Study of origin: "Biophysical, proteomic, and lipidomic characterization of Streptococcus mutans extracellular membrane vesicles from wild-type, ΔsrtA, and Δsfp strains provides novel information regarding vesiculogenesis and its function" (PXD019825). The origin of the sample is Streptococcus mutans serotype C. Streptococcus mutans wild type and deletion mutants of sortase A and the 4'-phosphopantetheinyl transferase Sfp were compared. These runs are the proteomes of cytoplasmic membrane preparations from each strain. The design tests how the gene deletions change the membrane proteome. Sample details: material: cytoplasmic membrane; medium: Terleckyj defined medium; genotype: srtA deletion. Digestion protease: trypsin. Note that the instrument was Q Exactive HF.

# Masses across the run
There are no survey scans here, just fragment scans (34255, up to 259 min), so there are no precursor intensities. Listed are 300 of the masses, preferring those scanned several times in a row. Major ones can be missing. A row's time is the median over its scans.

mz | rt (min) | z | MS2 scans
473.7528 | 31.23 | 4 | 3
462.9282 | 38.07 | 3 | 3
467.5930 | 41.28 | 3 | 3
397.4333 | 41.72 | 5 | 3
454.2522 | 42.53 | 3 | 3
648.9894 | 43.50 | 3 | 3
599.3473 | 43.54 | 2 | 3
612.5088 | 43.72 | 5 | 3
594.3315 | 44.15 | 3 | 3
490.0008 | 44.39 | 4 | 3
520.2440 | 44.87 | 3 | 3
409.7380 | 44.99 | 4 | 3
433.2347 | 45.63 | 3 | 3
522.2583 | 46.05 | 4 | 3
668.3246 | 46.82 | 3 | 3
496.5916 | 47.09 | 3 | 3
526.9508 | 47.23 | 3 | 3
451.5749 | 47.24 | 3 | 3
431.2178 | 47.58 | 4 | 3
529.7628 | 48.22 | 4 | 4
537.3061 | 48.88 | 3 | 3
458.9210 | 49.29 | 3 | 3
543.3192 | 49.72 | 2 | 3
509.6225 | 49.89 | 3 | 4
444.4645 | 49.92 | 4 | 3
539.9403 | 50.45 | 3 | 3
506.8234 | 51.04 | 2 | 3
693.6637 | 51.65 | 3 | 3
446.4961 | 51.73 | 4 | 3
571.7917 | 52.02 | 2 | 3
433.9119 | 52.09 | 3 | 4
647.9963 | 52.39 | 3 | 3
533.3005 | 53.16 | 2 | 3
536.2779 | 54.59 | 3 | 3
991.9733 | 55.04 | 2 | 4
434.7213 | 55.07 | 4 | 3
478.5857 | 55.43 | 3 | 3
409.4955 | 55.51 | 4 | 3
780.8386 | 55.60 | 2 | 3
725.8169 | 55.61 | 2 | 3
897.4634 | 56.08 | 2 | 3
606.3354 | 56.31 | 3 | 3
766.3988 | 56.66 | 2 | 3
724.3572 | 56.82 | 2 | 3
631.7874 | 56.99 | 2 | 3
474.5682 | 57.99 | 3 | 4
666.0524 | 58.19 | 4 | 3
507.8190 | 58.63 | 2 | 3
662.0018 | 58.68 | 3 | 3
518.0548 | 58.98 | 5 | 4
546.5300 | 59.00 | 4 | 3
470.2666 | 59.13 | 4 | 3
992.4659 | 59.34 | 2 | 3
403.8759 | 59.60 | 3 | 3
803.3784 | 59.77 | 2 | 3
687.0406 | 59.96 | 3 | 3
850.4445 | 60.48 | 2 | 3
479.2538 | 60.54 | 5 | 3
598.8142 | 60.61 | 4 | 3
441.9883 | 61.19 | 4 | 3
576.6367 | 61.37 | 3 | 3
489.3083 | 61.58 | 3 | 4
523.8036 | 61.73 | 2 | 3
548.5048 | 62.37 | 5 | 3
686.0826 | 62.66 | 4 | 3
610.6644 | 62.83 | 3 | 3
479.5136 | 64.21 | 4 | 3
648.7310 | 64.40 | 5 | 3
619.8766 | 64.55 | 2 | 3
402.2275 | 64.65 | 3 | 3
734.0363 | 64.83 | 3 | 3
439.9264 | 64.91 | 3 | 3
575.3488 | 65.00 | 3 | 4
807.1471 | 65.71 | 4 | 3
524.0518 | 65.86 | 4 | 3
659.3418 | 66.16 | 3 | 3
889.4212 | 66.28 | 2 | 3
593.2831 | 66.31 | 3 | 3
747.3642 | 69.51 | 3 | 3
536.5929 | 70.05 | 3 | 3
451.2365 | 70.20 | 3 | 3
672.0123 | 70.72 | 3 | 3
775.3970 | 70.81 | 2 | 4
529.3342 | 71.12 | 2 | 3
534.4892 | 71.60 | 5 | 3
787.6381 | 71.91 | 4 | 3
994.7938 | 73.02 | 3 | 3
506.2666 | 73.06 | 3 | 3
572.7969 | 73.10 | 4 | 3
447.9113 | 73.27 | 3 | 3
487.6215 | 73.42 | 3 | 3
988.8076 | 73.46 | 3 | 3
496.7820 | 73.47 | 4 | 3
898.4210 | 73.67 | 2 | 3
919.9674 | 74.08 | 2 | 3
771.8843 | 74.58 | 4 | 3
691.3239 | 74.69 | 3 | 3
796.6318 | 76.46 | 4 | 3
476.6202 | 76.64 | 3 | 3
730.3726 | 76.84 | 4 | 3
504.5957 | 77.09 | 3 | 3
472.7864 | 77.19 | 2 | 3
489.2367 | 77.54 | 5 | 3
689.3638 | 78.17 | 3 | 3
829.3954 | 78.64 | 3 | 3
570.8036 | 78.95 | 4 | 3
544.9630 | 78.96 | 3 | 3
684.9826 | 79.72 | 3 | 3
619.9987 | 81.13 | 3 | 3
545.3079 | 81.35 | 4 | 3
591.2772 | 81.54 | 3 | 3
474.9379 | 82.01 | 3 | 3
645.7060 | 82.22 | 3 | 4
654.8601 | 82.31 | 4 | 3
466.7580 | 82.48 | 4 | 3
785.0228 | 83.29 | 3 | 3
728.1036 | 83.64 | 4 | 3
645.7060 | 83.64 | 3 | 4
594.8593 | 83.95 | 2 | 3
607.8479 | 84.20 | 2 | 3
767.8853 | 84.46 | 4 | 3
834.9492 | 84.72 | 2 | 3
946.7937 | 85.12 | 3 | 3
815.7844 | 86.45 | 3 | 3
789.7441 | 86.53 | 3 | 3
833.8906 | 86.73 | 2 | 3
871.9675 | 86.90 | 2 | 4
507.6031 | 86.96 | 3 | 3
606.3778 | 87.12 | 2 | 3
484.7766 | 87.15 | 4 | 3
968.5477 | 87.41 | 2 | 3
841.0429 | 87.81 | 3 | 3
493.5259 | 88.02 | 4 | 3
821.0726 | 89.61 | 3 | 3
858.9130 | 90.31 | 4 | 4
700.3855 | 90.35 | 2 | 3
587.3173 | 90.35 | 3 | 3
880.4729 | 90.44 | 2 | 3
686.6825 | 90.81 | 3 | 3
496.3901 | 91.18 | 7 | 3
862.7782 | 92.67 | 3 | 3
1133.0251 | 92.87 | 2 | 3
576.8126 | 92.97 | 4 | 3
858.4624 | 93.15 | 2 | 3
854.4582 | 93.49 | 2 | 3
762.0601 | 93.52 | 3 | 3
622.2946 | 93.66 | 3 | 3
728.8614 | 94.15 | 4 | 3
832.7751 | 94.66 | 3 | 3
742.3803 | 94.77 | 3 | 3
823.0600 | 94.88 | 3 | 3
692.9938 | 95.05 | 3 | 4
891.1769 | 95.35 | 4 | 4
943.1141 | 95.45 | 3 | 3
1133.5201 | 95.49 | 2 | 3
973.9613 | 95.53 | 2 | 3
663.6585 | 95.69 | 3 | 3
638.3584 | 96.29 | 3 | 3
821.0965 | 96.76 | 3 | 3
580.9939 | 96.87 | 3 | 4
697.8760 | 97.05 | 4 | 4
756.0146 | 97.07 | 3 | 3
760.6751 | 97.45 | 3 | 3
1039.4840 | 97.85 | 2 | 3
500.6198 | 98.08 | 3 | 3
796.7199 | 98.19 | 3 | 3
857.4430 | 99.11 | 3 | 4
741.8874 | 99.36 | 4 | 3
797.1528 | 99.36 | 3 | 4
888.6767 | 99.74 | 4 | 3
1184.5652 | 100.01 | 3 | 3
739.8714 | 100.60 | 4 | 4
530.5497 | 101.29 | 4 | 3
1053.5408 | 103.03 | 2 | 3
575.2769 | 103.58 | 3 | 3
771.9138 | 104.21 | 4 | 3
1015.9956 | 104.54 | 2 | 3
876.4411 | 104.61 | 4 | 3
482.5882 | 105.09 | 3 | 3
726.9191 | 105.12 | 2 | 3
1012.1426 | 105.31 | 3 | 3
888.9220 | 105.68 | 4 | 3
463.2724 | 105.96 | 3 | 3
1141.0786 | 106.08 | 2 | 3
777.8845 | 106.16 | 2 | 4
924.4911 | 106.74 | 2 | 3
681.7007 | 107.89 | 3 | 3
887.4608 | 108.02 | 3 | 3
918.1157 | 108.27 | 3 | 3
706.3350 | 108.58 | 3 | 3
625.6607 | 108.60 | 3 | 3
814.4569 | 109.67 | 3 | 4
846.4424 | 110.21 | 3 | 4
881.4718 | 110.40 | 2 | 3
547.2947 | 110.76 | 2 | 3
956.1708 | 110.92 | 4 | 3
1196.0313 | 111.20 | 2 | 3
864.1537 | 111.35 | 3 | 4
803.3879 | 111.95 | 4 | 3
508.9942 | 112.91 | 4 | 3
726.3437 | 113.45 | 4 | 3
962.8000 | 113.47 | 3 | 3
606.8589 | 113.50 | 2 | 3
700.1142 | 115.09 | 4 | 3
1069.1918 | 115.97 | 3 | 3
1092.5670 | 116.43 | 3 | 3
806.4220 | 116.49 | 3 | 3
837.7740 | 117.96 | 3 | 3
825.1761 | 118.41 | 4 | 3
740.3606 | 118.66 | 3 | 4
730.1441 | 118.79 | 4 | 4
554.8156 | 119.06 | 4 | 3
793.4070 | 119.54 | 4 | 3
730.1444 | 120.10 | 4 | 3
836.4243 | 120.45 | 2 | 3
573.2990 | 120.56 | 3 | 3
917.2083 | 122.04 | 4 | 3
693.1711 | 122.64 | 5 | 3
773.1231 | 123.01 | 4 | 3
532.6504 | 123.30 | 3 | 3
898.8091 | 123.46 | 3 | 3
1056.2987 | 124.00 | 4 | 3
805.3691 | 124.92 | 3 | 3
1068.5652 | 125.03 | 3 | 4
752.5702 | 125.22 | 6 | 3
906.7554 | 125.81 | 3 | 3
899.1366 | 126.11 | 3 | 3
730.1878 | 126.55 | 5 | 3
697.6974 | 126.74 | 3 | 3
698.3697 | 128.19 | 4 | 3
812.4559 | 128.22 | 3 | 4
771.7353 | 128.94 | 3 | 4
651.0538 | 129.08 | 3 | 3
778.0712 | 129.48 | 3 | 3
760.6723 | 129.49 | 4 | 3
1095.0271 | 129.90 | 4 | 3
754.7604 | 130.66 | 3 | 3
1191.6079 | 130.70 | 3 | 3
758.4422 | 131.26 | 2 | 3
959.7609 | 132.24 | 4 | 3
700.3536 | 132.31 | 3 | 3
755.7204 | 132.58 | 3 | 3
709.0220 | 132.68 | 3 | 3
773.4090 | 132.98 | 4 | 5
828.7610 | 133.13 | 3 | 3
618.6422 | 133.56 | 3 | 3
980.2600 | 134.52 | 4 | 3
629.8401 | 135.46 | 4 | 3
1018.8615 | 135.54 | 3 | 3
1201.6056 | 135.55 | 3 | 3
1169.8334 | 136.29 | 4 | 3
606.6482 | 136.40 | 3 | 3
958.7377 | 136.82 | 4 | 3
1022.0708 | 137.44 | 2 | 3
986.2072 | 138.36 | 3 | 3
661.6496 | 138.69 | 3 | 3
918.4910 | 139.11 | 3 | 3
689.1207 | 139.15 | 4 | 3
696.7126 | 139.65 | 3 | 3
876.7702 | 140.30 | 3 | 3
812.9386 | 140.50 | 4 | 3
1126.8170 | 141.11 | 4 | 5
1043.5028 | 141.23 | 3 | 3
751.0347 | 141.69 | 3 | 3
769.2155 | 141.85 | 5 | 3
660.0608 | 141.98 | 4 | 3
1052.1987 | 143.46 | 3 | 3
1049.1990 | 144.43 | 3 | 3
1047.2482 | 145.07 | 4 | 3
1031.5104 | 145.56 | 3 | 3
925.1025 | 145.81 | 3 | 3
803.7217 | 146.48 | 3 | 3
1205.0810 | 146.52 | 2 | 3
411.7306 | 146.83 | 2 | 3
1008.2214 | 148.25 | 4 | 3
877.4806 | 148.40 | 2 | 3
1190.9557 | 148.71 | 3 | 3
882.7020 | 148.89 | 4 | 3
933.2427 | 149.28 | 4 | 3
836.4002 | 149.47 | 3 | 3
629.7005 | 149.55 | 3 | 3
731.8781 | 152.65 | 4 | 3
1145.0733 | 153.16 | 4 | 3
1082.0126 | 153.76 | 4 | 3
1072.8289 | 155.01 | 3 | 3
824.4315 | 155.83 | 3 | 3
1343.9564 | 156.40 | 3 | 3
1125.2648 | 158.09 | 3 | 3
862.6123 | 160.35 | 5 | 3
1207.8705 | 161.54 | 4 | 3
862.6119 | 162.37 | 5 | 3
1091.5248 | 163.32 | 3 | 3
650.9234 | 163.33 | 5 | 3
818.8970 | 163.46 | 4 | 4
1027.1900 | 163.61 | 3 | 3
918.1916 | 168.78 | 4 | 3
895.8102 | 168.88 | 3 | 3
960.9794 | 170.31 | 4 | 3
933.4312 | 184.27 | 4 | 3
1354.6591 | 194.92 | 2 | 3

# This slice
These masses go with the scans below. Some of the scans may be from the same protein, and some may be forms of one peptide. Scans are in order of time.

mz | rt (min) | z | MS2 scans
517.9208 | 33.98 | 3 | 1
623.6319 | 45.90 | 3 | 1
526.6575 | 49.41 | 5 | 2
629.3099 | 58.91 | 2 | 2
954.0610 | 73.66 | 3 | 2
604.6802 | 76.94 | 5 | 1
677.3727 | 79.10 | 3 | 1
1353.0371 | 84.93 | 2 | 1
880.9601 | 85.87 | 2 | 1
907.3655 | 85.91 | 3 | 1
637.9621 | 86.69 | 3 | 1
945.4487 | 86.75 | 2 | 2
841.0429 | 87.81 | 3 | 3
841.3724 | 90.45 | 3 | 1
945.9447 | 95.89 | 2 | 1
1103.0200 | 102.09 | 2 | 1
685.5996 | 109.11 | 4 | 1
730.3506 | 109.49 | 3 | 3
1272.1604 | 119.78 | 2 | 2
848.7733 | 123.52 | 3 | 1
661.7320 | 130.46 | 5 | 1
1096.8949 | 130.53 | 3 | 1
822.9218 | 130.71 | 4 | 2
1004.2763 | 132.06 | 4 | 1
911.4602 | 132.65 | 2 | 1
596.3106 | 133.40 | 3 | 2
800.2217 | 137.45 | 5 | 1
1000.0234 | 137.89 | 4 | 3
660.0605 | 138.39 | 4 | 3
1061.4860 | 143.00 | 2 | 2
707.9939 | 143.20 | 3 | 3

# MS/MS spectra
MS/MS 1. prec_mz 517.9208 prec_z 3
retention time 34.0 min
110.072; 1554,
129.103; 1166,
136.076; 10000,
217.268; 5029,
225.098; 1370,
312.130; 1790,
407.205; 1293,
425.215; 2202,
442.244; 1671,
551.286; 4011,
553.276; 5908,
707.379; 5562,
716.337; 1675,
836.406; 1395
Shortlist:
  HSSIQYEGVTTMAK (99%)
Fragment assignments: y5 = 551.286; y7 = 707.379; b2 = 225.098; b3 = 312.130; b4 = 425.215; b5 = 553.276; b6 = 716.337; y1-H2O = 129.103; b4-H2O = 407.205; H immonium = 110.072; Y immonium = 136.076

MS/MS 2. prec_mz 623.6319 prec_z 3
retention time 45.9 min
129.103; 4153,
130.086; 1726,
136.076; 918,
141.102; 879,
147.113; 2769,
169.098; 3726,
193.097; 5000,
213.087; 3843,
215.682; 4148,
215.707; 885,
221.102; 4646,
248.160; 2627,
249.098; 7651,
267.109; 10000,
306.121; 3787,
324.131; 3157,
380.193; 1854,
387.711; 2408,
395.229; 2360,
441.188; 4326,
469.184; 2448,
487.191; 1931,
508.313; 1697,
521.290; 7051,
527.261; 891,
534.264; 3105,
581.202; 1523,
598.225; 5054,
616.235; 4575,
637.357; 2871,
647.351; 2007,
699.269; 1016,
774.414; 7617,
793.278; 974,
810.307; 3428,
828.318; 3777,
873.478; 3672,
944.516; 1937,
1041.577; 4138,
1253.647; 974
Shortlist:
  EHGYEPDPAVHEIFTK (99%)
Fragment assignments: y1 = 147.113; y2 = 248.160; y3 = 395.229; y4 = 508.313; y5 = 637.357; y6 = 774.414; y6 2+ = 387.711; y7 = 873.478; y8 = 944.516; y9 = 1041.577; y9 2+ = 521.290; y11 = 1253.647; b2 = 267.109; b3 = 324.131; b4 = 487.191; b5 = 616.235; b7 = 828.318; y1-H2O = 129.103; y1-NH3 = 130.086; b2-H2O = 249.098; b3-H2O = 306.121; b4-H2O = 469.184; b5-H2O = 598.225; b7-H2O = 810.307; internal PA-CO = 141.102; internal PA = 169.098; internal PD = 213.087; internal HEI = 380.193; internal HEIF = 527.261; internal PAVHE = 534.264; internal PAVHEI = 647.351; Y immonium = 136.076

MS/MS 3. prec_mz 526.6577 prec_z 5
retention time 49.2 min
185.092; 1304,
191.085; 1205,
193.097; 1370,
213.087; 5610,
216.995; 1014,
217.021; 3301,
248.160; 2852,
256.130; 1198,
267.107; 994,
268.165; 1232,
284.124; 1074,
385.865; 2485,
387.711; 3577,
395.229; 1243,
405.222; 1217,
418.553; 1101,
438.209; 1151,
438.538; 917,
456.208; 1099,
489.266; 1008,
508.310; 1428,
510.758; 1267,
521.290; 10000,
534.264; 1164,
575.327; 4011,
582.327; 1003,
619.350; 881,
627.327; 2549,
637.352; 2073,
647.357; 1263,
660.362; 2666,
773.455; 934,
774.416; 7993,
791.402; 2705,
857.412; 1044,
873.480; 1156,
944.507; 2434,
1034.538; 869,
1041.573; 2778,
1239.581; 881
Against scan 2, this peptide measures about 760.38 Da heavier. Shared peaks include scan 2's y4, y5, y6, y6 2+, y7, y8, y9 and y9 2+.
Shortlist:
  M(+15.99)AETALKEHGYEPDPAVHEIFTK (90%)
Fragment assignments: y2 = 248.160; y3 = 395.229; y4 = 508.310; y5 = 637.352; y6 = 774.416; y6 2+ = 387.711; y7 = 873.480; y8 = 944.507; y9 = 1041.573; y9 2+ = 521.290; y11 2+ = 627.327; y11 3+ = 418.553; y5-H2O = 619.350; b3-CH4SO = 284.124; b5-CH4SO = 456.208; a2 = 191.085; internal PD-CO = 185.092; internal PD = 213.087; internal EH = 267.107; internal PAV = 268.165; internal PAVH = 405.222; internal PAVHE = 534.264

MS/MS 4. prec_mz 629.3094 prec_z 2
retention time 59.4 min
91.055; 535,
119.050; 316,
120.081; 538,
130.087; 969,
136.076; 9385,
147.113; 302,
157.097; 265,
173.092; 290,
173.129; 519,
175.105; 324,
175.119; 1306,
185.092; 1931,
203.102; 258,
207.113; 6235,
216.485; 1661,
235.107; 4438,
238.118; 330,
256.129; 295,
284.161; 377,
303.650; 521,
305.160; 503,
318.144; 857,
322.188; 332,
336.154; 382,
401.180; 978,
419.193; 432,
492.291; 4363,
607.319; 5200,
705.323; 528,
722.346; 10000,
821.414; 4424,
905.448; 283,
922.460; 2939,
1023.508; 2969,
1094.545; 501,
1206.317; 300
Shortlist:
  YATTVN(+0.98)DGIFR (99%)
Fragment assignments: y1 = 175.119; y2 = 322.188; y4 = 492.291; y5 = 607.319; y6 = 722.346; y7 = 821.414; y8 = 922.460; y9 = 1023.508; y10 = 1094.545; b2 = 235.107; b3 = 336.154; y2-NH3 = 305.160; y6-NH3 = 705.323; b3-H2O = 318.144; b4-H2O = 419.193; a2 = 207.113; internal AT = 173.092; internal TT-H2O = 185.092; internal TT = 203.102; F immonium = 120.081; Y immonium = 136.076

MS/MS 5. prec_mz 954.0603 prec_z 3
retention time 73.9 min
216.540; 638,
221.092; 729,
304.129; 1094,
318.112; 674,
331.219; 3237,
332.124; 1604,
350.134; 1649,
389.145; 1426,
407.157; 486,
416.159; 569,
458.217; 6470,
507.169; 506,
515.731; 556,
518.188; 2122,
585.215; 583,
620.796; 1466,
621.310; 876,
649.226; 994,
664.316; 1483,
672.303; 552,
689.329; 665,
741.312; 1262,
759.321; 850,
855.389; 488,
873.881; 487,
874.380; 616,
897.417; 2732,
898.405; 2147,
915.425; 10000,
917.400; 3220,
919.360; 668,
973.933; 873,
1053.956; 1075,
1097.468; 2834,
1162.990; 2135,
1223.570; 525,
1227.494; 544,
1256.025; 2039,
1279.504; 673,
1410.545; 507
Shortlist:
  EGYGEMSC(+57.02)ISC(+57.02)C(+57.02)VSPLDPENEDRR (99%)
Fragment assignments: y2 = 331.219; y5 = 689.329; y7 = 915.425; y7 2+ = 458.217; y8 2+ = 515.731; y10 2+ = 620.796; y11 2+ = 664.316; y14 2+ = 873.881; y15 2+ = 917.400; y16 2+ = 973.933; y17 2+ = 1053.956; y18 2+ = 1097.468; y19 2+ = 1162.990; y20 2+ = 1227.494; y21 2+ = 1256.025; b3 = 350.134; b4 = 407.157; y5-NH3 = 672.303; y7-H2O = 897.417; y7-NH3 = 898.405; y10-NH3 = 1223.570; b3-H2O = 332.124; b4-H2O = 389.145; b5-H2O = 518.188; b6-H2O = 649.226; internal GY = 221.092; internal GEM = 318.112; internal SC(+57.02)C(+57.02)V = 507.169; internal PENED = 585.215; internal PENEDR = 741.312; y14 2+ isotope = 874.380

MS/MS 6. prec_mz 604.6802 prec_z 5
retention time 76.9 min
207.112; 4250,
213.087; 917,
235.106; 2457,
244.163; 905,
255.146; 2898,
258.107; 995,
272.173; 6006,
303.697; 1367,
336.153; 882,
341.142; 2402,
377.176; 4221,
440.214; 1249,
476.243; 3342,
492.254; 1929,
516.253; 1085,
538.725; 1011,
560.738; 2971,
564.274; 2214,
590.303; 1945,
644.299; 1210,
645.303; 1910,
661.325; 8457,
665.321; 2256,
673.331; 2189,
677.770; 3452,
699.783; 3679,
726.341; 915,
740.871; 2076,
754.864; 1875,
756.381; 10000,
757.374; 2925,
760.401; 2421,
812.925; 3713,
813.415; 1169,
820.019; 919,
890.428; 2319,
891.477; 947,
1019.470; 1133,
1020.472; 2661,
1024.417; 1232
Shortlist:
  YATVKPIRDEDGYIYDYETVGNFPR and a calcium ion in place of two protons (+37.947 Da), position not fixed by the fragments (40%)
Fragment assignments: y2 = 272.173; y5 = 590.303; y9 2+ = 560.738; y11 2+ = 699.783; b2 = 235.106; b3 = 336.153; b12 2+ = 673.331; b13 2+ = 754.864; y2-NH3 = 255.146; y4-NH3 = 516.253; a2 = 207.112; internal YIY = 440.214; internal PIRDED = 726.341

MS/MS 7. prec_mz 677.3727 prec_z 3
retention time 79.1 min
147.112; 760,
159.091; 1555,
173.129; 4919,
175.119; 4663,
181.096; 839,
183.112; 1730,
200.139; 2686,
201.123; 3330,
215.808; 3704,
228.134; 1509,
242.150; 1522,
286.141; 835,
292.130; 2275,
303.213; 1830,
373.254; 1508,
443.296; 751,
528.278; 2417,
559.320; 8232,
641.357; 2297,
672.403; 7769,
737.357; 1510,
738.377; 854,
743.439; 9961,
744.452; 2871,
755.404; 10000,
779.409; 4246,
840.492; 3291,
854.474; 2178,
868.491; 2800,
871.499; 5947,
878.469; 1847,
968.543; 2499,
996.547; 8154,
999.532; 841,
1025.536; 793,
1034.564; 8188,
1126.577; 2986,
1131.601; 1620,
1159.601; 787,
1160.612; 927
Shortlist:
  LREEINLQYQALGEVVR (99%)
Fragment assignments: y1 = 175.119; y3 = 373.254; y5 = 559.320; y6 = 672.403; y7 = 743.439; y8 = 871.499; y9 = 1034.564; b4 = 528.278; b5 = 641.357; b6 = 755.404; b7 = 868.491; b8 = 996.547; b9 = 1159.601; y8-NH3 = 854.474; b6-NH3 = 738.377; a7 = 840.492; internal IN-CO = 200.139; internal IN = 228.134; internal LQ = 242.150; internal GEV = 286.141; internal QY = 292.130; b9 isotope = 1160.612

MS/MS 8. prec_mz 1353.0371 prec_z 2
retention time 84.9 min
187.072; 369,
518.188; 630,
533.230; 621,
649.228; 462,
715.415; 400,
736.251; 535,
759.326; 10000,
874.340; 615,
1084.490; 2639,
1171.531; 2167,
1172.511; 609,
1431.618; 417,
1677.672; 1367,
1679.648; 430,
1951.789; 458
Shortlist:
  EGYGEMSC(+57.02)ISC(+57.02)C(+57.02)VSPLDPENEDR isolated at M+1 (90%)
Fragment assignments: y4 = 533.230; y6 = 759.326; y7 = 874.340; y9 = 1084.490; y10 = 1171.531; y14 = 1677.672; b2 = 187.072; b5-H2O = 518.188; b6-H2O = 649.228; b7-H2O = 736.251

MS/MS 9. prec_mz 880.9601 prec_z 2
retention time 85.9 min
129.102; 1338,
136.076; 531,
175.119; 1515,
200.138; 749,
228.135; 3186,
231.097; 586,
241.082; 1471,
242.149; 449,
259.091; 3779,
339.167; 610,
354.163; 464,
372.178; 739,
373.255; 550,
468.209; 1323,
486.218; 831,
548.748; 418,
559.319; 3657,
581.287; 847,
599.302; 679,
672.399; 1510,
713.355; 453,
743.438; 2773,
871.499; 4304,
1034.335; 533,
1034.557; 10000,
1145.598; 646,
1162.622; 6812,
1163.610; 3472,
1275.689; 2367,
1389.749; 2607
Against scan 7, the neutral mass is about 269.19 Da lighter. Recurring here: scan 7's y1, y3, y5, y6, y7, y8 and y9. Moved by the same mass: that scan's b4 to 259.091 (b2 here), b6 to 486.218 (b4 here), b7 to 599.302 (b5 here).
Shortlist:
  EEINLQYQALGEVVR (99%)
Fragment assignments: y1 = 175.119; y3 = 373.255; y5 = 559.319; y6 = 672.399; y7 = 743.438; y8 = 871.499; y9 = 1034.557; y10 = 1162.622; y11 = 1275.689; y12 = 1389.749; b2 = 259.091; b3 = 372.178; b4 = 486.218; b5 = 599.302; y10-NH3 = 1145.598; b2-H2O = 241.082; b3-H2O = 354.163; b4-H2O = 468.209; b5-H2O = 581.287; a2 = 231.097; internal IN-CO = 200.138; internal IN = 228.135; internal LQ = 242.149; Y immonium = 136.076

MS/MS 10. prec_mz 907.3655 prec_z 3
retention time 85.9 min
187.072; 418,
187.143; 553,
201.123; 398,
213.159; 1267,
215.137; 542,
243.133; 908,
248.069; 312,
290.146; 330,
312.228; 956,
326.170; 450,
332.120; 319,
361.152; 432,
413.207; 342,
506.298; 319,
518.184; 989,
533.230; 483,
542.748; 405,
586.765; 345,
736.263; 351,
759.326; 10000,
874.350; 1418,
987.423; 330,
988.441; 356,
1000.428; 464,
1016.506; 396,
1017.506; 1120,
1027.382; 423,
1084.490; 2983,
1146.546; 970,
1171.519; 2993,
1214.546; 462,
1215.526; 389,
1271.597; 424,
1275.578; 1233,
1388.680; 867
Shortlist:
  EGYGEM(+15.99)SC(+57.02)ISC(+57.02)C(+57.02)VSPLDPENEDR (90%)
Fragment assignments: y2 = 290.146; y4 = 533.230; y6 = 759.326; y7 = 874.350; y9 = 1084.490; y9 2+ = 542.748; y10 = 1171.519; b2 = 187.072; b3-H2O = 332.120; b5-H2O = 518.184; internal IS = 201.123; internal SC(+57.02) = 248.069; internal PLD = 326.170; internal SC(+57.02)I = 361.152

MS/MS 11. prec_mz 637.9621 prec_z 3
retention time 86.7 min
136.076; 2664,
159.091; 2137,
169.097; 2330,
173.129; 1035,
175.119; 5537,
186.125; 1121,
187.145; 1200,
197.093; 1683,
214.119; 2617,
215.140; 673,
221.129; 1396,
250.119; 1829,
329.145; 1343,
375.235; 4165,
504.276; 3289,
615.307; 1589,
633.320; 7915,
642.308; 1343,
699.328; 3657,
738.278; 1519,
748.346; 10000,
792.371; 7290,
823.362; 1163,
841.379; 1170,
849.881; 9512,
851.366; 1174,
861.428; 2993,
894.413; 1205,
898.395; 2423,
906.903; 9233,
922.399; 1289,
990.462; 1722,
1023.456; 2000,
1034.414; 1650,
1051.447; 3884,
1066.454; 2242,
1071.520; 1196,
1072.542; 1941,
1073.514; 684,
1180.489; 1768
Shortlist: no peptide assigned

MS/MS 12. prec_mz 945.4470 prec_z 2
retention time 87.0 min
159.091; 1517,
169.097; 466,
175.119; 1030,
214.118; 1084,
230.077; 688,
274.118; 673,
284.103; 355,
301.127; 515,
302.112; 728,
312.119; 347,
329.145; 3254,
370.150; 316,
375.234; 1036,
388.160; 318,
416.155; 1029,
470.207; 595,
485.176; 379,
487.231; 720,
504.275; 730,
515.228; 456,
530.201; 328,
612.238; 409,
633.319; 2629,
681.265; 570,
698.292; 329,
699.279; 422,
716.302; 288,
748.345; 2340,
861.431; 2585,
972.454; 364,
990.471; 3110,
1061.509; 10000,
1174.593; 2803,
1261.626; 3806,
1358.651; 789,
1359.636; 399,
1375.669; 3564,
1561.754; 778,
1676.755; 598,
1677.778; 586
Shortlist:
  VNDWNSIAEIDEESIR (99%)
Fragment assignments: y1 = 175.119; y3 = 375.234; y4 = 504.275; y5 = 633.319; y6 = 748.345; y7 = 861.431; y8 = 990.471; y9 = 1061.509; y10 = 1174.593; y11 = 1261.626; y12 = 1375.669; y13 = 1561.754; b2 = 214.118; b3 = 329.145; b4 = 515.228; b6 = 716.302; y8-H2O = 972.454; y8-NH3 2+ = 487.231; y12-NH3 = 1358.651; b3-NH3 = 312.119; b5-NH3 = 612.238; b6-H2O = 698.292; b6-NH3 = 699.279; internal ND = 230.077; internal DW-CO = 274.118; internal WN = 301.127; internal DW = 302.112; internal WNS-H2O = 370.150; internal WNS = 388.160; internal NDW = 416.155; internal NDWN = 530.201; W immonium = 159.091

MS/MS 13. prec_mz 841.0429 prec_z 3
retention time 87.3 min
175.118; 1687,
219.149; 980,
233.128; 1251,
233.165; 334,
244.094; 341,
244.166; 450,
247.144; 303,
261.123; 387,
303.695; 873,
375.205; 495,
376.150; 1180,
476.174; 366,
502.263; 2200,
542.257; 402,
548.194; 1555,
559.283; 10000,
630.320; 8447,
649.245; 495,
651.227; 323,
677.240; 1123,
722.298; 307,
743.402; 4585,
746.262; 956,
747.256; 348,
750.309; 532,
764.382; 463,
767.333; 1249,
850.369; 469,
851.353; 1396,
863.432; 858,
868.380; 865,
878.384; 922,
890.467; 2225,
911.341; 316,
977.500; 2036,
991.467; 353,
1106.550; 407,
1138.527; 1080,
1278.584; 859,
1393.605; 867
Shortlist:
  FVQDNYTPYDGDESFLAGPTER (99%)
Fragment assignments: y1 = 175.118; y4 = 502.263; y5 = 559.283; y6 = 630.320; y7 = 743.402; y8 = 890.467; y9 = 977.500; y10 = 1106.550; y12 = 1278.584; y13 = 1393.605; b2 = 247.144; b3 = 375.205; b6 = 767.333; b7 = 868.380; y5-NH3 = 542.257; b6-NH3 = 750.309; b7-H2O = 850.369; b7-NH3 = 851.353; a2 = 219.149; internal PY-CO = 233.128; internal QD = 244.094; internal PY = 261.123; internal PYD = 376.150; internal PYDGD = 548.194; internal PYDGDE = 677.240

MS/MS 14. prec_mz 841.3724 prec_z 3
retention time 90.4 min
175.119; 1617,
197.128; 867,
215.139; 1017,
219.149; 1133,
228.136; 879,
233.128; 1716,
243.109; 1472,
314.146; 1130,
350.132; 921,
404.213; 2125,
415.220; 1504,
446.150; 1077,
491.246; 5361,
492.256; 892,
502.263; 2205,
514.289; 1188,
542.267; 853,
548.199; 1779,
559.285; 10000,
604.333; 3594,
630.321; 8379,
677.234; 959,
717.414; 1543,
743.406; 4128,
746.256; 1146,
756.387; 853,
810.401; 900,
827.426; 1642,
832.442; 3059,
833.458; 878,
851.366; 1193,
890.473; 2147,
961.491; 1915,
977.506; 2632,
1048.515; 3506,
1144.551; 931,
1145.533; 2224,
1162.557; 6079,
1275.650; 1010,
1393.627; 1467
Relative to scan 13, this peptide measures about 0.99 Da heavier. The peaks in common include that scan's y1, y4, y5, y6, y7, y8, y9 and y13.
Shortlist:
  FVQDN(+0.98)YTPYDGDESFLAGPTER (50%)
  FVQDNYTPYDGDESFLAGPTER isolated at M+1 (20%)
  FVQ(+0.98)DNYTPYDGDESFLAGPTER (15%)
Fragment assignments for the first candidate: y1 = 175.119; y4 = 502.263; y5 = 559.285; y6 = 630.321; y7 = 743.406; y8 = 890.473; y9 = 977.506; y13 = 1393.627; b7-H2O = 851.366; a2 = 219.149; internal VQ = 228.136; internal PYDGD = 548.199

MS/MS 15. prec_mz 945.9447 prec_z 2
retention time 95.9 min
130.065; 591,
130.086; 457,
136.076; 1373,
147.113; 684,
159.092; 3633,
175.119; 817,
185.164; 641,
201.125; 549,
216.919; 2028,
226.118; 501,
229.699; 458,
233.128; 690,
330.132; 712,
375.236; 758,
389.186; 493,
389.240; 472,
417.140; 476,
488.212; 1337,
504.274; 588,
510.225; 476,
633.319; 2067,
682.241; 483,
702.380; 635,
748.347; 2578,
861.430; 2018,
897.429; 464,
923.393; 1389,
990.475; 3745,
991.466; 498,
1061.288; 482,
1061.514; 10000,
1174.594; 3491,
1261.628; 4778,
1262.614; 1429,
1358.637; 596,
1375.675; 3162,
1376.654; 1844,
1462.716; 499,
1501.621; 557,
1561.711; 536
Compared with scan 12, this peptide measures about 1.00 Da heavier. Shared peaks include scan 12's y5, y6, y7, y8, y9, y10, y11 and y12. Shifted by that mass: that scan's b3 to 330.132.
Shortlist:
  VN(+0.98)DWNSIAEIDEESIR (75%)
  VNDWNSIAEIDEESIR isolated at M+1 (20%)
Fragment assignments for the first candidate: y1 = 175.119; y3 = 375.236; y4 = 504.274; y5 = 633.319; y6 = 748.347; y7 = 861.430; y8 = 990.475; y9 = 1061.514; y10 = 1174.594; y11 = 1261.628; y12 = 1375.675; b3 = 330.132; y12-NH3 = 1358.637; internal SI = 201.125; internal N(+0.98)DW = 417.140; W immonium = 159.092

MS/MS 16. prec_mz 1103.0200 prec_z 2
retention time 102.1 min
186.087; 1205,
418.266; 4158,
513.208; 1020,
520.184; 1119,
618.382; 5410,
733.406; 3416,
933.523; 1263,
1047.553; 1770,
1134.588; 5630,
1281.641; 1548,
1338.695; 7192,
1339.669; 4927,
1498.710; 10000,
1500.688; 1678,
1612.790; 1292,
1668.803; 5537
Shortlist:
  ANM(+15.99)GFGIC(+57.02)GFSNTVDSLSAIK (99%)
Fragment assignments: y4 = 418.266; y6 = 618.382; y7 = 733.406; y9 = 933.523; y10 = 1047.553; y11 = 1134.588; y13 = 1338.695; y14 = 1498.710; y16 = 1668.803; b2 = 186.087; b5-NH3 = 520.184

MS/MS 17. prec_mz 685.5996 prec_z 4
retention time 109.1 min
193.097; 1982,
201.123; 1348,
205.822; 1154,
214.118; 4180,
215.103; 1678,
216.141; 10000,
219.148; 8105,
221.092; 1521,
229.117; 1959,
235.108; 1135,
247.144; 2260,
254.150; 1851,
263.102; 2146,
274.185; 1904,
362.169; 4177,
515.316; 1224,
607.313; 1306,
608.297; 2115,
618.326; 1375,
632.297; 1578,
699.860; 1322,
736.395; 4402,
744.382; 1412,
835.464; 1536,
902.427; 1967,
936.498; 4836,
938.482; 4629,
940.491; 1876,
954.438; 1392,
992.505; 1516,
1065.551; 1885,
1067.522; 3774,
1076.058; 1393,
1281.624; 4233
Shortlist:
  VFDVEPIRDEVLDFETVKANFEK (90%)
Fragment assignments: y5 = 608.297; y6 = 736.395; y7 = 835.464; y8 = 936.498; y9 = 1065.551; b2 = 247.144; b3 = 362.169; b15 2+ = 902.427; b11-H2O = 1281.624; a2 = 219.148

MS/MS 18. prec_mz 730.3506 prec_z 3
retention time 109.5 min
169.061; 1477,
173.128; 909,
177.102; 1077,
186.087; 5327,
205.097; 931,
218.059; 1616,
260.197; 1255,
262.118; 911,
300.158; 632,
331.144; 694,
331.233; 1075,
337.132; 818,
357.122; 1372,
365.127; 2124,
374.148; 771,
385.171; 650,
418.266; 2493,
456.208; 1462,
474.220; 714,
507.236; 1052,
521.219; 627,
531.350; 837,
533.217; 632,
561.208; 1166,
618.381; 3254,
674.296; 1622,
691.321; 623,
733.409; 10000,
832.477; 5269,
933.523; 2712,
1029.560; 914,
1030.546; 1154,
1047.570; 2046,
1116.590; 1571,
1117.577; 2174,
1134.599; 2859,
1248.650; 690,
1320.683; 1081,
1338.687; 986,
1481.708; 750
Compared with scan 16, this peptide measures about 16.00 Da lighter. Shared peaks include that scan's b2, y4, y6, y7, y9, y10, y11 and y13.
Shortlist:
  ANMGFGIC(+57.02)GFSNTVDSLSAIK (99%)
Fragment assignments: y2 = 260.197; y3 = 331.233; y4 = 418.266; y5 = 531.350; y6 = 618.381; y7 = 733.409; y8 = 832.477; y9 = 933.523; y10 = 1047.570; y11 = 1134.599; y13 = 1338.687; b2 = 186.087; b4 = 374.148; b5 = 521.219; b7 = 691.321; y10-H2O = 1029.560; y10-NH3 = 1030.546; y11-H2O = 1116.590; y11-NH3 = 1117.577; y13-H2O = 1320.683; b2-NH3 = 169.061; b4-NH3 = 357.122; b6-NH3 = 561.208; b7-NH3 = 674.296; internal GF-CO = 177.102; internal GF = 205.097; internal C(+57.02)G = 218.059; internal GFG = 262.118; internal GIC(+57.02) = 331.144; internal C(+57.02)GF = 365.127

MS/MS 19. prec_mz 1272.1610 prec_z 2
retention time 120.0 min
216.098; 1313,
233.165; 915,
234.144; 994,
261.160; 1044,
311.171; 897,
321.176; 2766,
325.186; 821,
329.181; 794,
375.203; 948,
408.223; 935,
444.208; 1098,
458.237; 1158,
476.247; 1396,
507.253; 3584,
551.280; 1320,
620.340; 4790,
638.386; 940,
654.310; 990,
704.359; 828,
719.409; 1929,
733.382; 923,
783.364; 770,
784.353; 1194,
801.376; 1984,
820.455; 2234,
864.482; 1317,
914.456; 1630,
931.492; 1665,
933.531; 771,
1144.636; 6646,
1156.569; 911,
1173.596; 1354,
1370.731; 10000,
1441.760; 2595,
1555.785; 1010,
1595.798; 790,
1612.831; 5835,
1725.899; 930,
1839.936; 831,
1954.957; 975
Shortlist:
  FLNTLDNIGNAPEPNLTVLWSSK (99%)
Fragment assignments: y2 = 234.144; y3 = 321.176; y4 = 507.253; y5 = 620.340; y6 = 719.409; y7 = 820.455; y8 = 933.531; y10 = 1144.636; y12 = 1370.731; y13 = 1441.760; y15 = 1612.831; y16 = 1725.899; y17 = 1839.936; y18 = 1954.957; b2 = 261.160; b3 = 375.203; b4 = 476.247; b6 = 704.359; b8 = 931.492; b11 = 1173.596; y15-NH3 = 1595.798; b4-H2O = 458.237; b7-NH3 = 801.376; b8-NH3 = 914.456; b11-NH3 = 1156.569; a2 = 233.165; internal NT = 216.098; internal LNT-H2O = 311.171; internal PNL = 325.186; internal LNT = 329.181; internal NTLD = 444.208; internal PEPNL = 551.280; internal PNLTVL = 638.386

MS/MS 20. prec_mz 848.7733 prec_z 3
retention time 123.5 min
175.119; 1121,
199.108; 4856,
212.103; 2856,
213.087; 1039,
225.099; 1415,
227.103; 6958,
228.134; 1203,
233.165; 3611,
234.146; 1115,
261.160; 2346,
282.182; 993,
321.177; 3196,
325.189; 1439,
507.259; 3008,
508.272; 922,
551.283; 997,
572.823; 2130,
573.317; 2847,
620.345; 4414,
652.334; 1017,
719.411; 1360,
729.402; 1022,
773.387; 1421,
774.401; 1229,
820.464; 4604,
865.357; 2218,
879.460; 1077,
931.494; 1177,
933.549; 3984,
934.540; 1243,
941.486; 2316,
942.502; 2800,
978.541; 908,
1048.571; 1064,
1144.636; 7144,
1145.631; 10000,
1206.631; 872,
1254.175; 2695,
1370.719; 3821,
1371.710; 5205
Relative to scan 19, this peptide measures about 0.99 Da heavier. Shared peaks include scan 19's b8, y2, y3, y4, y5, y6, y7 and y8. Shifted by that mass: that scan's y10 to 1145.631, y12 to 1371.710.
Shortlist:
  FLNTLDNIGNAPEPN(+0.98)LTVLWSSK (85%)
  FLNTLDNIGNAPEPNLTVLWSSK isolated at M+1 (5%)
Fragment assignments for the first candidate: y2 = 234.146; y3 = 321.177; y4 = 507.259; y5 = 620.345; y6 = 719.411; y7 = 820.464; y8 = 933.549; y9 = 1048.571; y10 = 1145.631; y10 2+ = 573.317; y12 = 1371.710; b2 = 261.160; b8 = 931.494; a2 = 233.165; internal PE-CO = 199.108; internal PN(+0.98) = 213.087; internal PE = 227.103; internal LN = 228.134

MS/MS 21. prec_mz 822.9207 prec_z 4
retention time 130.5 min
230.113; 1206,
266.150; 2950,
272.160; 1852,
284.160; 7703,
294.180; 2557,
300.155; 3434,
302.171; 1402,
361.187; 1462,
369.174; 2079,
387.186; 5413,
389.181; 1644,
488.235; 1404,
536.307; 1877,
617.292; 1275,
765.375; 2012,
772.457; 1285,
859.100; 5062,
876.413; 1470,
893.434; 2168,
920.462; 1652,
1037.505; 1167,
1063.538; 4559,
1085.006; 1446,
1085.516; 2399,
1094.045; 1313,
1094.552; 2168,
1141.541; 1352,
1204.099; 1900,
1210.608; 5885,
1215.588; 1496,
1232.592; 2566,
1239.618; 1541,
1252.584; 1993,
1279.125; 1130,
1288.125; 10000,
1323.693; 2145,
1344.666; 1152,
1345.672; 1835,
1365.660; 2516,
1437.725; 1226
Shortlist:
  ITSIADIPAGYIDKENELIFGIQNDELFK and a sodium ion in place of a proton (+21.982 Da), position not fixed by the fragments (90%)
Fragment assignments: y2 = 294.180; y4 = 536.307; y6 = 765.375; y7 = 893.434; y9 = 1063.538; y10 = 1210.608; y11 = 1323.693; y17 2+ = 1037.505; y18 2+ = 1094.045; y20 2+ = 1204.099; y21 2+ = 1239.618; y22 2+ = 1288.125; y22 3+ = 859.100; y23 2+ = 1344.666; y25 2+ = 1437.725; b3 = 302.171; y7-NH3 = 876.413; y22-H2O 2+ = 1279.125; b3-H2O = 284.160; internal SIA = 272.160; internal IAD = 300.155; internal SIAD = 387.186; internal PAGY = 389.181; internal PAGYID = 617.292; y18 2+ isotope = 1094.552

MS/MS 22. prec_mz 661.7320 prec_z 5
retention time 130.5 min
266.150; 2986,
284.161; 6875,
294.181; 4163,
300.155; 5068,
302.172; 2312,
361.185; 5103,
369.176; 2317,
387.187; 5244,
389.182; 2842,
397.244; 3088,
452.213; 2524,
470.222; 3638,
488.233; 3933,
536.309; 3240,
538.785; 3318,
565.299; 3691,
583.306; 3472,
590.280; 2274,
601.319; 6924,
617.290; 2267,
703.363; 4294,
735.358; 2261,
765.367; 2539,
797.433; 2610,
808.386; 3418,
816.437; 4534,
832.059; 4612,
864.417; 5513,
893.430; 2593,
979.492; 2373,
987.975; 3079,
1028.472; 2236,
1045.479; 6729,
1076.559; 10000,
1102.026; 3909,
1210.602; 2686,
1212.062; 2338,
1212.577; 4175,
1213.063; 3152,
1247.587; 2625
Shortlist:
  ITSIADIPAGYIDKENELIFGIQNDELFK with a calcium ion in place of two protons (+37.947 Da) (unlocalised) (40%)
Fragment assignments: y2 = 294.181; y4 = 536.309; y6 = 765.367; y7 = 893.430; y10 = 1210.602; y16 2+ = 987.975; y17 2+ = 1045.479; y18 2+ = 1102.026; y20 2+ = 1212.062; y20 3+ = 808.386; y21 2+ = 1247.587; y21 3+ = 832.059; y22 3+ = 864.417; b3 = 302.172; b6 = 601.319; b3-H2O = 284.161; b4-H2O = 397.244; b6-H2O = 583.306; internal IAD = 300.155; internal SIAD = 387.187; internal PAGY = 389.182; internal PAGYID = 617.290

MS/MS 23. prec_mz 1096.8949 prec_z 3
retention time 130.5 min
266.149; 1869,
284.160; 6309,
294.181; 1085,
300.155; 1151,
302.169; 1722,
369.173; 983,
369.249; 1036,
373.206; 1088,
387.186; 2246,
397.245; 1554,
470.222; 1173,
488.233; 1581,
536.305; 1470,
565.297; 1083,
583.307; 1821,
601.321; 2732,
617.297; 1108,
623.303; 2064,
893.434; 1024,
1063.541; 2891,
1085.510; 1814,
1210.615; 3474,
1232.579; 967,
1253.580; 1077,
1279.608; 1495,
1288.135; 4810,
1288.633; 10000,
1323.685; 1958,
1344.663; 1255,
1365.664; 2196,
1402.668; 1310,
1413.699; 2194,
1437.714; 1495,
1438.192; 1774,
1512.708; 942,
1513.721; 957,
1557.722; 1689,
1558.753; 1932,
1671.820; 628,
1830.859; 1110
Shortlist:
  ITSIADIPAGYIDKENELIFGIQNDELFK with a sodium ion in place of a proton (+21.982 Da); the site is not settled (40%)
Fragment assignments: y2 = 294.181; y4 = 536.305; y7 = 893.434; y9 = 1063.541; y10 = 1210.615; y11 = 1323.685; y15 = 1830.859; y22 2+ = 1288.135; y23 2+ = 1344.663; y25 2+ = 1437.714; b3 = 302.169; b6 = 601.321; y22-NH3 2+ = 1279.608; b3-H2O = 284.160; b4-H2O = 397.245; b6-H2O = 583.307; internal IAD = 300.155; internal TSIA = 373.206; internal SIAD = 387.186; y22 2+ isotope = 1288.633

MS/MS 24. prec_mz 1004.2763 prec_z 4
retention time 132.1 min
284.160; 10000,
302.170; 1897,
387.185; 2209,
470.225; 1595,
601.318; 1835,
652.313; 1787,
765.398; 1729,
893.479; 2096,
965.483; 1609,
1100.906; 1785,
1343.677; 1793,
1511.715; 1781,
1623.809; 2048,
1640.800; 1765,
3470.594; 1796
Shortlist:
  ITSIADIPAGYIDKENELIFGIQNDELFKLNFM(+15.99)PK isolated at M+1 (40%)
  ITSIADIPAGYIDKENELIFGIQN(+0.98)DELFKLNFM(+15.99)PK (10%)
Fragment assignments for the first candidate: y5 = 652.313; y6 = 765.398; y7 = 893.479; b3 = 302.170; b6 = 601.318; b3-H2O = 284.160; internal SIAD = 387.185

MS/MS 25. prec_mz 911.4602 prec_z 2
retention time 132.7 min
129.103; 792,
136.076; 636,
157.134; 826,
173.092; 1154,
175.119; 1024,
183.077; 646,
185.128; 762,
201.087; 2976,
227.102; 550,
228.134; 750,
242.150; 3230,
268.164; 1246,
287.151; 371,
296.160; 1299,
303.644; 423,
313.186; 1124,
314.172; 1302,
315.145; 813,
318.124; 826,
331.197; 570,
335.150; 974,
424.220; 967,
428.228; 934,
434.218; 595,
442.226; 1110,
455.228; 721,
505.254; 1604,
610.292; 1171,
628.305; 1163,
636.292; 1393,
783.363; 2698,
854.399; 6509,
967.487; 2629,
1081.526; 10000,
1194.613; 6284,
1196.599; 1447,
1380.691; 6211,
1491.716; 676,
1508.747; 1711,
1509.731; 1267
Shortlist:
  EAIQWINIAFMAVC(+57.02)R (99%)
Fragment assignments: y1 = 175.119; y2 = 335.150; y3 = 434.218; y4 = 505.254; y5 = 636.292; y6 = 783.363; y7 = 854.399; y8 = 967.487; y9 = 1081.526; y10 = 1194.613; y11 = 1380.691; y12 = 1508.747; b2 = 201.087; b3 = 314.172; b4 = 442.226; b5 = 628.305; y2-NH3 = 318.124; y12-NH3 = 1491.716; b2-H2O = 183.077; b3-H2O = 296.160; b4-H2O = 424.220; b5-H2O = 610.292; a2 = 173.092; internal AI-CO = 157.134; internal AI = 185.128; internal IN = 228.134; internal IQ = 242.150; internal QW-CO = 287.151; internal AIQ = 313.186; internal QW = 315.145; internal IQW = 428.228

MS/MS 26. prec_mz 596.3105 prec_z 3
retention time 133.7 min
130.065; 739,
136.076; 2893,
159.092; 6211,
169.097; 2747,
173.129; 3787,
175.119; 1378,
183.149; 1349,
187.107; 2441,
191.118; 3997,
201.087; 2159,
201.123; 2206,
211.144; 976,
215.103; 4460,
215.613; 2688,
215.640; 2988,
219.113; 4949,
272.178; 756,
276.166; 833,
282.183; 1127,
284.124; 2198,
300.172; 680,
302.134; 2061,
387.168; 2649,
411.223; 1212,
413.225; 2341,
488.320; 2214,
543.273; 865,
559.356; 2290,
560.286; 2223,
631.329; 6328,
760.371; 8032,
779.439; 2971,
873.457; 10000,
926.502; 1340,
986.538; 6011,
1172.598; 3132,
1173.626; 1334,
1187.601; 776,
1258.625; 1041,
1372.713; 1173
Shortlist:
  VDSIAEWLLEAFHTR (99%)
Fragment assignments: y1 = 175.119; y2 = 276.166; y3 = 413.225; y4 = 560.286; y5 = 631.329; y6 = 760.371; y7 = 873.457; y8 = 986.538; b2 = 215.103; b3 = 302.134; b3-H2O = 284.124; a2 = 187.107; internal SI-CO = 173.129; internal AF-CO = 191.118; internal AE = 201.087; internal SI = 201.123; internal AF = 219.113; internal WL = 300.172; internal AEW = 387.168; W immonium = 159.092

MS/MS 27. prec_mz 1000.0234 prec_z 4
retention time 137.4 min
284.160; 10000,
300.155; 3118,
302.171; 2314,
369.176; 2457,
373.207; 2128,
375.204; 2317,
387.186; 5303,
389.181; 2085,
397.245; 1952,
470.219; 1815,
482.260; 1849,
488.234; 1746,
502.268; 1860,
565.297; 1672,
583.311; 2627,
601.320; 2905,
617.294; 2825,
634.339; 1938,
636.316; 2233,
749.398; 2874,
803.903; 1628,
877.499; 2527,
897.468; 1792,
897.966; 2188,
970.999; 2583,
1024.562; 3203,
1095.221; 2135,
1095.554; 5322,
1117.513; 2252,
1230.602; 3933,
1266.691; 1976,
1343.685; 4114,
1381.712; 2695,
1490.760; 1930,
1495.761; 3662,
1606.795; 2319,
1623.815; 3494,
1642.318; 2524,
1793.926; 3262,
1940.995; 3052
Relative to scan 21, this peptide measures about 708.41 Da heavier. The peaks in common include scan 21's b3. Moved by the same mass, divided by the ion's charge: scan 21's y22 2+ to 1642.318 (y28 2+ here), y22 3+ to 1095.221 (y28 3+ here).
Shortlist:
  ITSIADIPAGYIDKENELIFGIQNDELFKLNFMPK (90%)
Fragment assignments: y3 = 375.204; y5 = 636.316; y6 = 749.398; y7 = 877.499; y8 = 1024.562; y10 = 1266.691; y11 = 1381.712; y12 = 1495.761; y13 = 1623.815; y15 = 1793.926; y15 2+ = 897.468; y16 = 1940.995; y16 2+ = 970.999; y28 2+ = 1642.318; y28 3+ = 1095.221; b3 = 302.171; b6 = 601.320; y13-NH3 = 1606.795; y13-NH3 2+ = 803.903; b3-H2O = 284.160; b4-H2O = 397.245; b6-H2O = 583.311; internal IAD = 300.155; internal TSIA = 373.207; internal SIAD = 387.186; internal PAGY = 389.181; internal PAGYI = 502.268; internal PAGYID = 617.294; y15 2+ isotope = 897.966; y28 3+ isotope = 1095.554

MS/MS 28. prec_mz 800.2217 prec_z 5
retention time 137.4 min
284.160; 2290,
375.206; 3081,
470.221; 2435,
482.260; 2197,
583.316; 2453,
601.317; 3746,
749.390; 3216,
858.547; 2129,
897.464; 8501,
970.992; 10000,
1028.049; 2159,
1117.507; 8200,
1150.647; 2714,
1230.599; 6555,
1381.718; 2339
Same neutral mass as scan 27, in a different charge state and at about the same time. Shared peaks include that scan's b6, y3, y6, y11, y15 2+ and y16 2+.
Shortlist:
  ITSIADIPAGYIDKENELIFGIQNDELFKLNFMPK (60%)
Fragment assignments: y3 = 375.206; y6 = 749.390; y11 = 1381.718; y15 2+ = 897.464; y16 2+ = 970.992; b6 = 601.317; b3-H2O = 284.160; b6-H2O = 583.316

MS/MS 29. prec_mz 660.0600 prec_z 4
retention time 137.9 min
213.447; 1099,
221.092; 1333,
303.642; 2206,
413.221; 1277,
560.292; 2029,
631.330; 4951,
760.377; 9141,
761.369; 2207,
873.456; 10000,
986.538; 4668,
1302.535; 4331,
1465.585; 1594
Compared with scan 26, this peptide measures about 850.30 Da heavier. The peaks in common include that scan's y3, y4, y5, y6, y7 and y8.
Shortlist:
  YGEDDDRVDSIAEWLLEAFHTR (90%)
Fragment assignments: y3 = 413.221; y4 = 560.292; y5 = 631.330; y6 = 760.377; y7 = 873.456; y8 = 986.538; b2 = 221.092

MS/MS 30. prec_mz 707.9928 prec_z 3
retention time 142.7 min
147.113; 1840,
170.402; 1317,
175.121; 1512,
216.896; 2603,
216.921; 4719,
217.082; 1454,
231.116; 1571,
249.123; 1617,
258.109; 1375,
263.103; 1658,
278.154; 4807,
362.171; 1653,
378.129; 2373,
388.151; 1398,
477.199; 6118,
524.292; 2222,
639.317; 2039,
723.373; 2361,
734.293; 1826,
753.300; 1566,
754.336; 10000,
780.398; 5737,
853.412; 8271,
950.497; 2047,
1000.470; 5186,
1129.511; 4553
Shortlist:
  GTFTESEIQEFVDDFVMK (90%)
Fragment assignments: y1 = 147.113; y2 = 278.154; y4 = 524.292; y5 = 639.317; y6 = 754.336; y7 = 853.412; y8 = 1000.470; y9 = 1129.511; b7-H2O = 734.293; internal ES = 217.082; internal VM = 231.116; internal TF = 249.123; internal QE = 258.109; internal DF = 263.103; internal FVD = 362.171; internal DDF = 378.129; internal FVDD = 477.199

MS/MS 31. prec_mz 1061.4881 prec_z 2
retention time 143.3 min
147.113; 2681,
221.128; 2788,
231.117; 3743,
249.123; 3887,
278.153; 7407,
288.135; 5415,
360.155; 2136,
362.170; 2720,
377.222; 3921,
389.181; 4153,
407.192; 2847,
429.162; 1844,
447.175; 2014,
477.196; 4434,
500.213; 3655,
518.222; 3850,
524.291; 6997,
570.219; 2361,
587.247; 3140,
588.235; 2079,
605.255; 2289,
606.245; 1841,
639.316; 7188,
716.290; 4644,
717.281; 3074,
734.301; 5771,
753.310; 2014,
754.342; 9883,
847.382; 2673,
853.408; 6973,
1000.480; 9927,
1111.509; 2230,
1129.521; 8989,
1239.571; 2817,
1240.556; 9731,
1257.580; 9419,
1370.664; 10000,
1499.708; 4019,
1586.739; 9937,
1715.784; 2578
Same neutral mass as scan 30, in a different charge state. Shared peaks include that scan's y1, y2, y4, y5, y6, y7, y8 and y9.
Shortlist:
  GTFTESEIQEFVDDFVMK (99%)
Fragment assignments: y1 = 147.113; y2 = 278.153; y3 = 377.222; y4 = 524.291; y5 = 639.316; y6 = 754.342; y7 = 853.408; y8 = 1000.480; y9 = 1129.521; y10 = 1257.580; y11 = 1370.664; y12 = 1499.708; y13 = 1586.739; y14 = 1715.784; b4 = 407.192; y9-H2O = 1111.509; y10-H2O = 1239.571; y10-NH3 = 1240.556; b3-H2O = 288.135; b4-H2O = 389.181; b5-H2O = 518.222; b6-H2O = 605.255; b7-H2O = 734.301; b8-H2O = 847.382; internal TF-CO = 221.128; internal VM = 231.117; internal TF = 249.123; internal FVD = 362.170; internal TESE = 447.175; internal FVDD = 477.196

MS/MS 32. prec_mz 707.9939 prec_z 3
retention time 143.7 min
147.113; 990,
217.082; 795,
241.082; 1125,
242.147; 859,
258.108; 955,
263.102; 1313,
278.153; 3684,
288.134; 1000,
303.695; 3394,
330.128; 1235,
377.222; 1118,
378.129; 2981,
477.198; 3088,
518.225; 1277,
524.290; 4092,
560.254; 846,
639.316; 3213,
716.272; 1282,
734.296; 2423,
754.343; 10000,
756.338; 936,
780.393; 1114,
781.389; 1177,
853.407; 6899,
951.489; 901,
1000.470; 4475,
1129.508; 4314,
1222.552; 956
The same neutral mass as scan 31, in a different charge state and at about the same time. Shared peaks include scan 31's y2, y3, y4, y5, y6, y7, y8 and y9.
Shortlist:
  GTFTESEIQEFVDDFVMK (99%)
Fragment assignments: y1 = 147.113; y2 = 278.153; y3 = 377.222; y4 = 524.290; y5 = 639.316; y6 = 754.343; y7 = 853.407; y8 = 1000.470; y9 = 1129.508; b3-H2O = 288.134; b5-H2O = 518.225; b7-H2O = 734.296; internal ES = 217.082; internal IQ = 242.147; internal QE = 258.108; internal DF = 263.102; internal VDD = 330.128; internal DDF = 378.129; internal FVDD = 477.198

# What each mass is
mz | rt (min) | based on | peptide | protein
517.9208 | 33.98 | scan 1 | HSSIQYEGVTTMAK | pfl
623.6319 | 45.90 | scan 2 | EHGYEPDPAVHEIFTK | pfl
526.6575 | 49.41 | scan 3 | M(+15.99)AETALKEHGYEPDPAVHEIFTK | pfl
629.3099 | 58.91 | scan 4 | YATTVN(+0.98)DGIFR | pfl
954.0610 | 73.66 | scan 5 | EGYGEMSC(+57.02)ISC(+57.02)C(+57.02)VSPLDPENEDRR | pfl
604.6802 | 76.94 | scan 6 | YATVKPIRDEDGYIYDYETVGNFPR and a calcium ion in place of two protons (+37.947 Da), position not fixed by the fragments (only a guess) | pfl, if the peptide is right
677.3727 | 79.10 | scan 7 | LREEINLQYQALGEVVR | pfl
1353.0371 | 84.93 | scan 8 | EGYGEMSC(+57.02)ISC(+57.02)C(+57.02)VSPLDPENEDR isolated at M+1 | pfl
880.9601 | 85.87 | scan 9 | EEINLQYQALGEVVR | pfl
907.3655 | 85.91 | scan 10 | EGYGEM(+15.99)SC(+57.02)ISC(+57.02)C(+57.02)VSPLDPENEDR | pfl
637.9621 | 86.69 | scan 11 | not assigned | -
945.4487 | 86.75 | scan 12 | VNDWNSIAEIDEESIR | pfl
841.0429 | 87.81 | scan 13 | FVQDNYTPYDGDESFLAGPTER | pfl
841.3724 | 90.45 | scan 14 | FVQDN(+0.98)YTPYDGDESFLAGPTER (modification uncertain) | pfl
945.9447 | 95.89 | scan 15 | VN(+0.98)DWNSIAEIDEESIR (uncertain) | pfl
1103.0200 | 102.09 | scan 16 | ANM(+15.99)GFGIC(+57.02)GFSNTVDSLSAIK | pfl
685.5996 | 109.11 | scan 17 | VFDVEPIRDEVLDFETVKANFEK | pfl
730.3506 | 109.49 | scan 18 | ANMGFGIC(+57.02)GFSNTVDSLSAIK | pfl
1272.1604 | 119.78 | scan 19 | FLNTLDNIGNAPEPNLTVLWSSK | pfl
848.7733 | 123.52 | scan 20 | FLNTLDNIGNAPEPN(+0.98)LTVLWSSK | pfl
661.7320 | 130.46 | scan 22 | ITSIADIPAGYIDKENELIFGIQNDELFK with a calcium ion in place of two protons (+37.947 Da); the site is not settled (only a guess) | pfl, if the peptide is right
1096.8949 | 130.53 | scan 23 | ITSIADIPAGYIDKENELIFGIQNDELFK plus a sodium ion in place of a proton (+21.982 Da), site not determined (only a guess) | pfl, if the peptide is right
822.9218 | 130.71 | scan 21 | ITSIADIPAGYIDKENELIFGIQNDELFK + a sodium ion in place of a proton (+21.982 Da) (site open) | pfl
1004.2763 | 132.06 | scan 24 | ITSIADIPAGYIDKENELIFGIQNDELFKLNFM(+15.99)PK isolated at M+1 (only a guess) | pfl, if the peptide is right
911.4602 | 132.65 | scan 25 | EAIQWINIAFMAVC(+57.02)R | pfl
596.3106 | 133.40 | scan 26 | VDSIAEWLLEAFHTR | pfl
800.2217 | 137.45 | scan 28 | ITSIADIPAGYIDKENELIFGIQNDELFKLNFMPK (uncertain) | pfl, if the peptide is right
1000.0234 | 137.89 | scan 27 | ITSIADIPAGYIDKENELIFGIQNDELFKLNFMPK | pfl
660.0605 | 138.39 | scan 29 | YGEDDDRVDSIAEWLLEAFHTR | pfl
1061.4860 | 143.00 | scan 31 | GTFTESEIQEFVDDFVMK | pfl
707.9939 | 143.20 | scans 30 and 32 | GTFTESEIQEFVDDFVMK | pfl

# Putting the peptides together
- Scans 1, 2, 3, 4, 5, 7, 8, 9, 10, 12, 13, 14, 15, 16, 17, 18, 19, 20, 21, 25, 26, 27, 29, 30, 31 and 32: 19 peptides of Formate acetyltransferase (pfl, Q59934). These scans cover residues 32-53, 79-113, 118-151, 198-230, 248-262, 289-306, 351-373, 389-426, 459-481, 520-540 and 566-587 of its 775 residues. Scans 6, 22, 23, 24 and 28 may belong here too.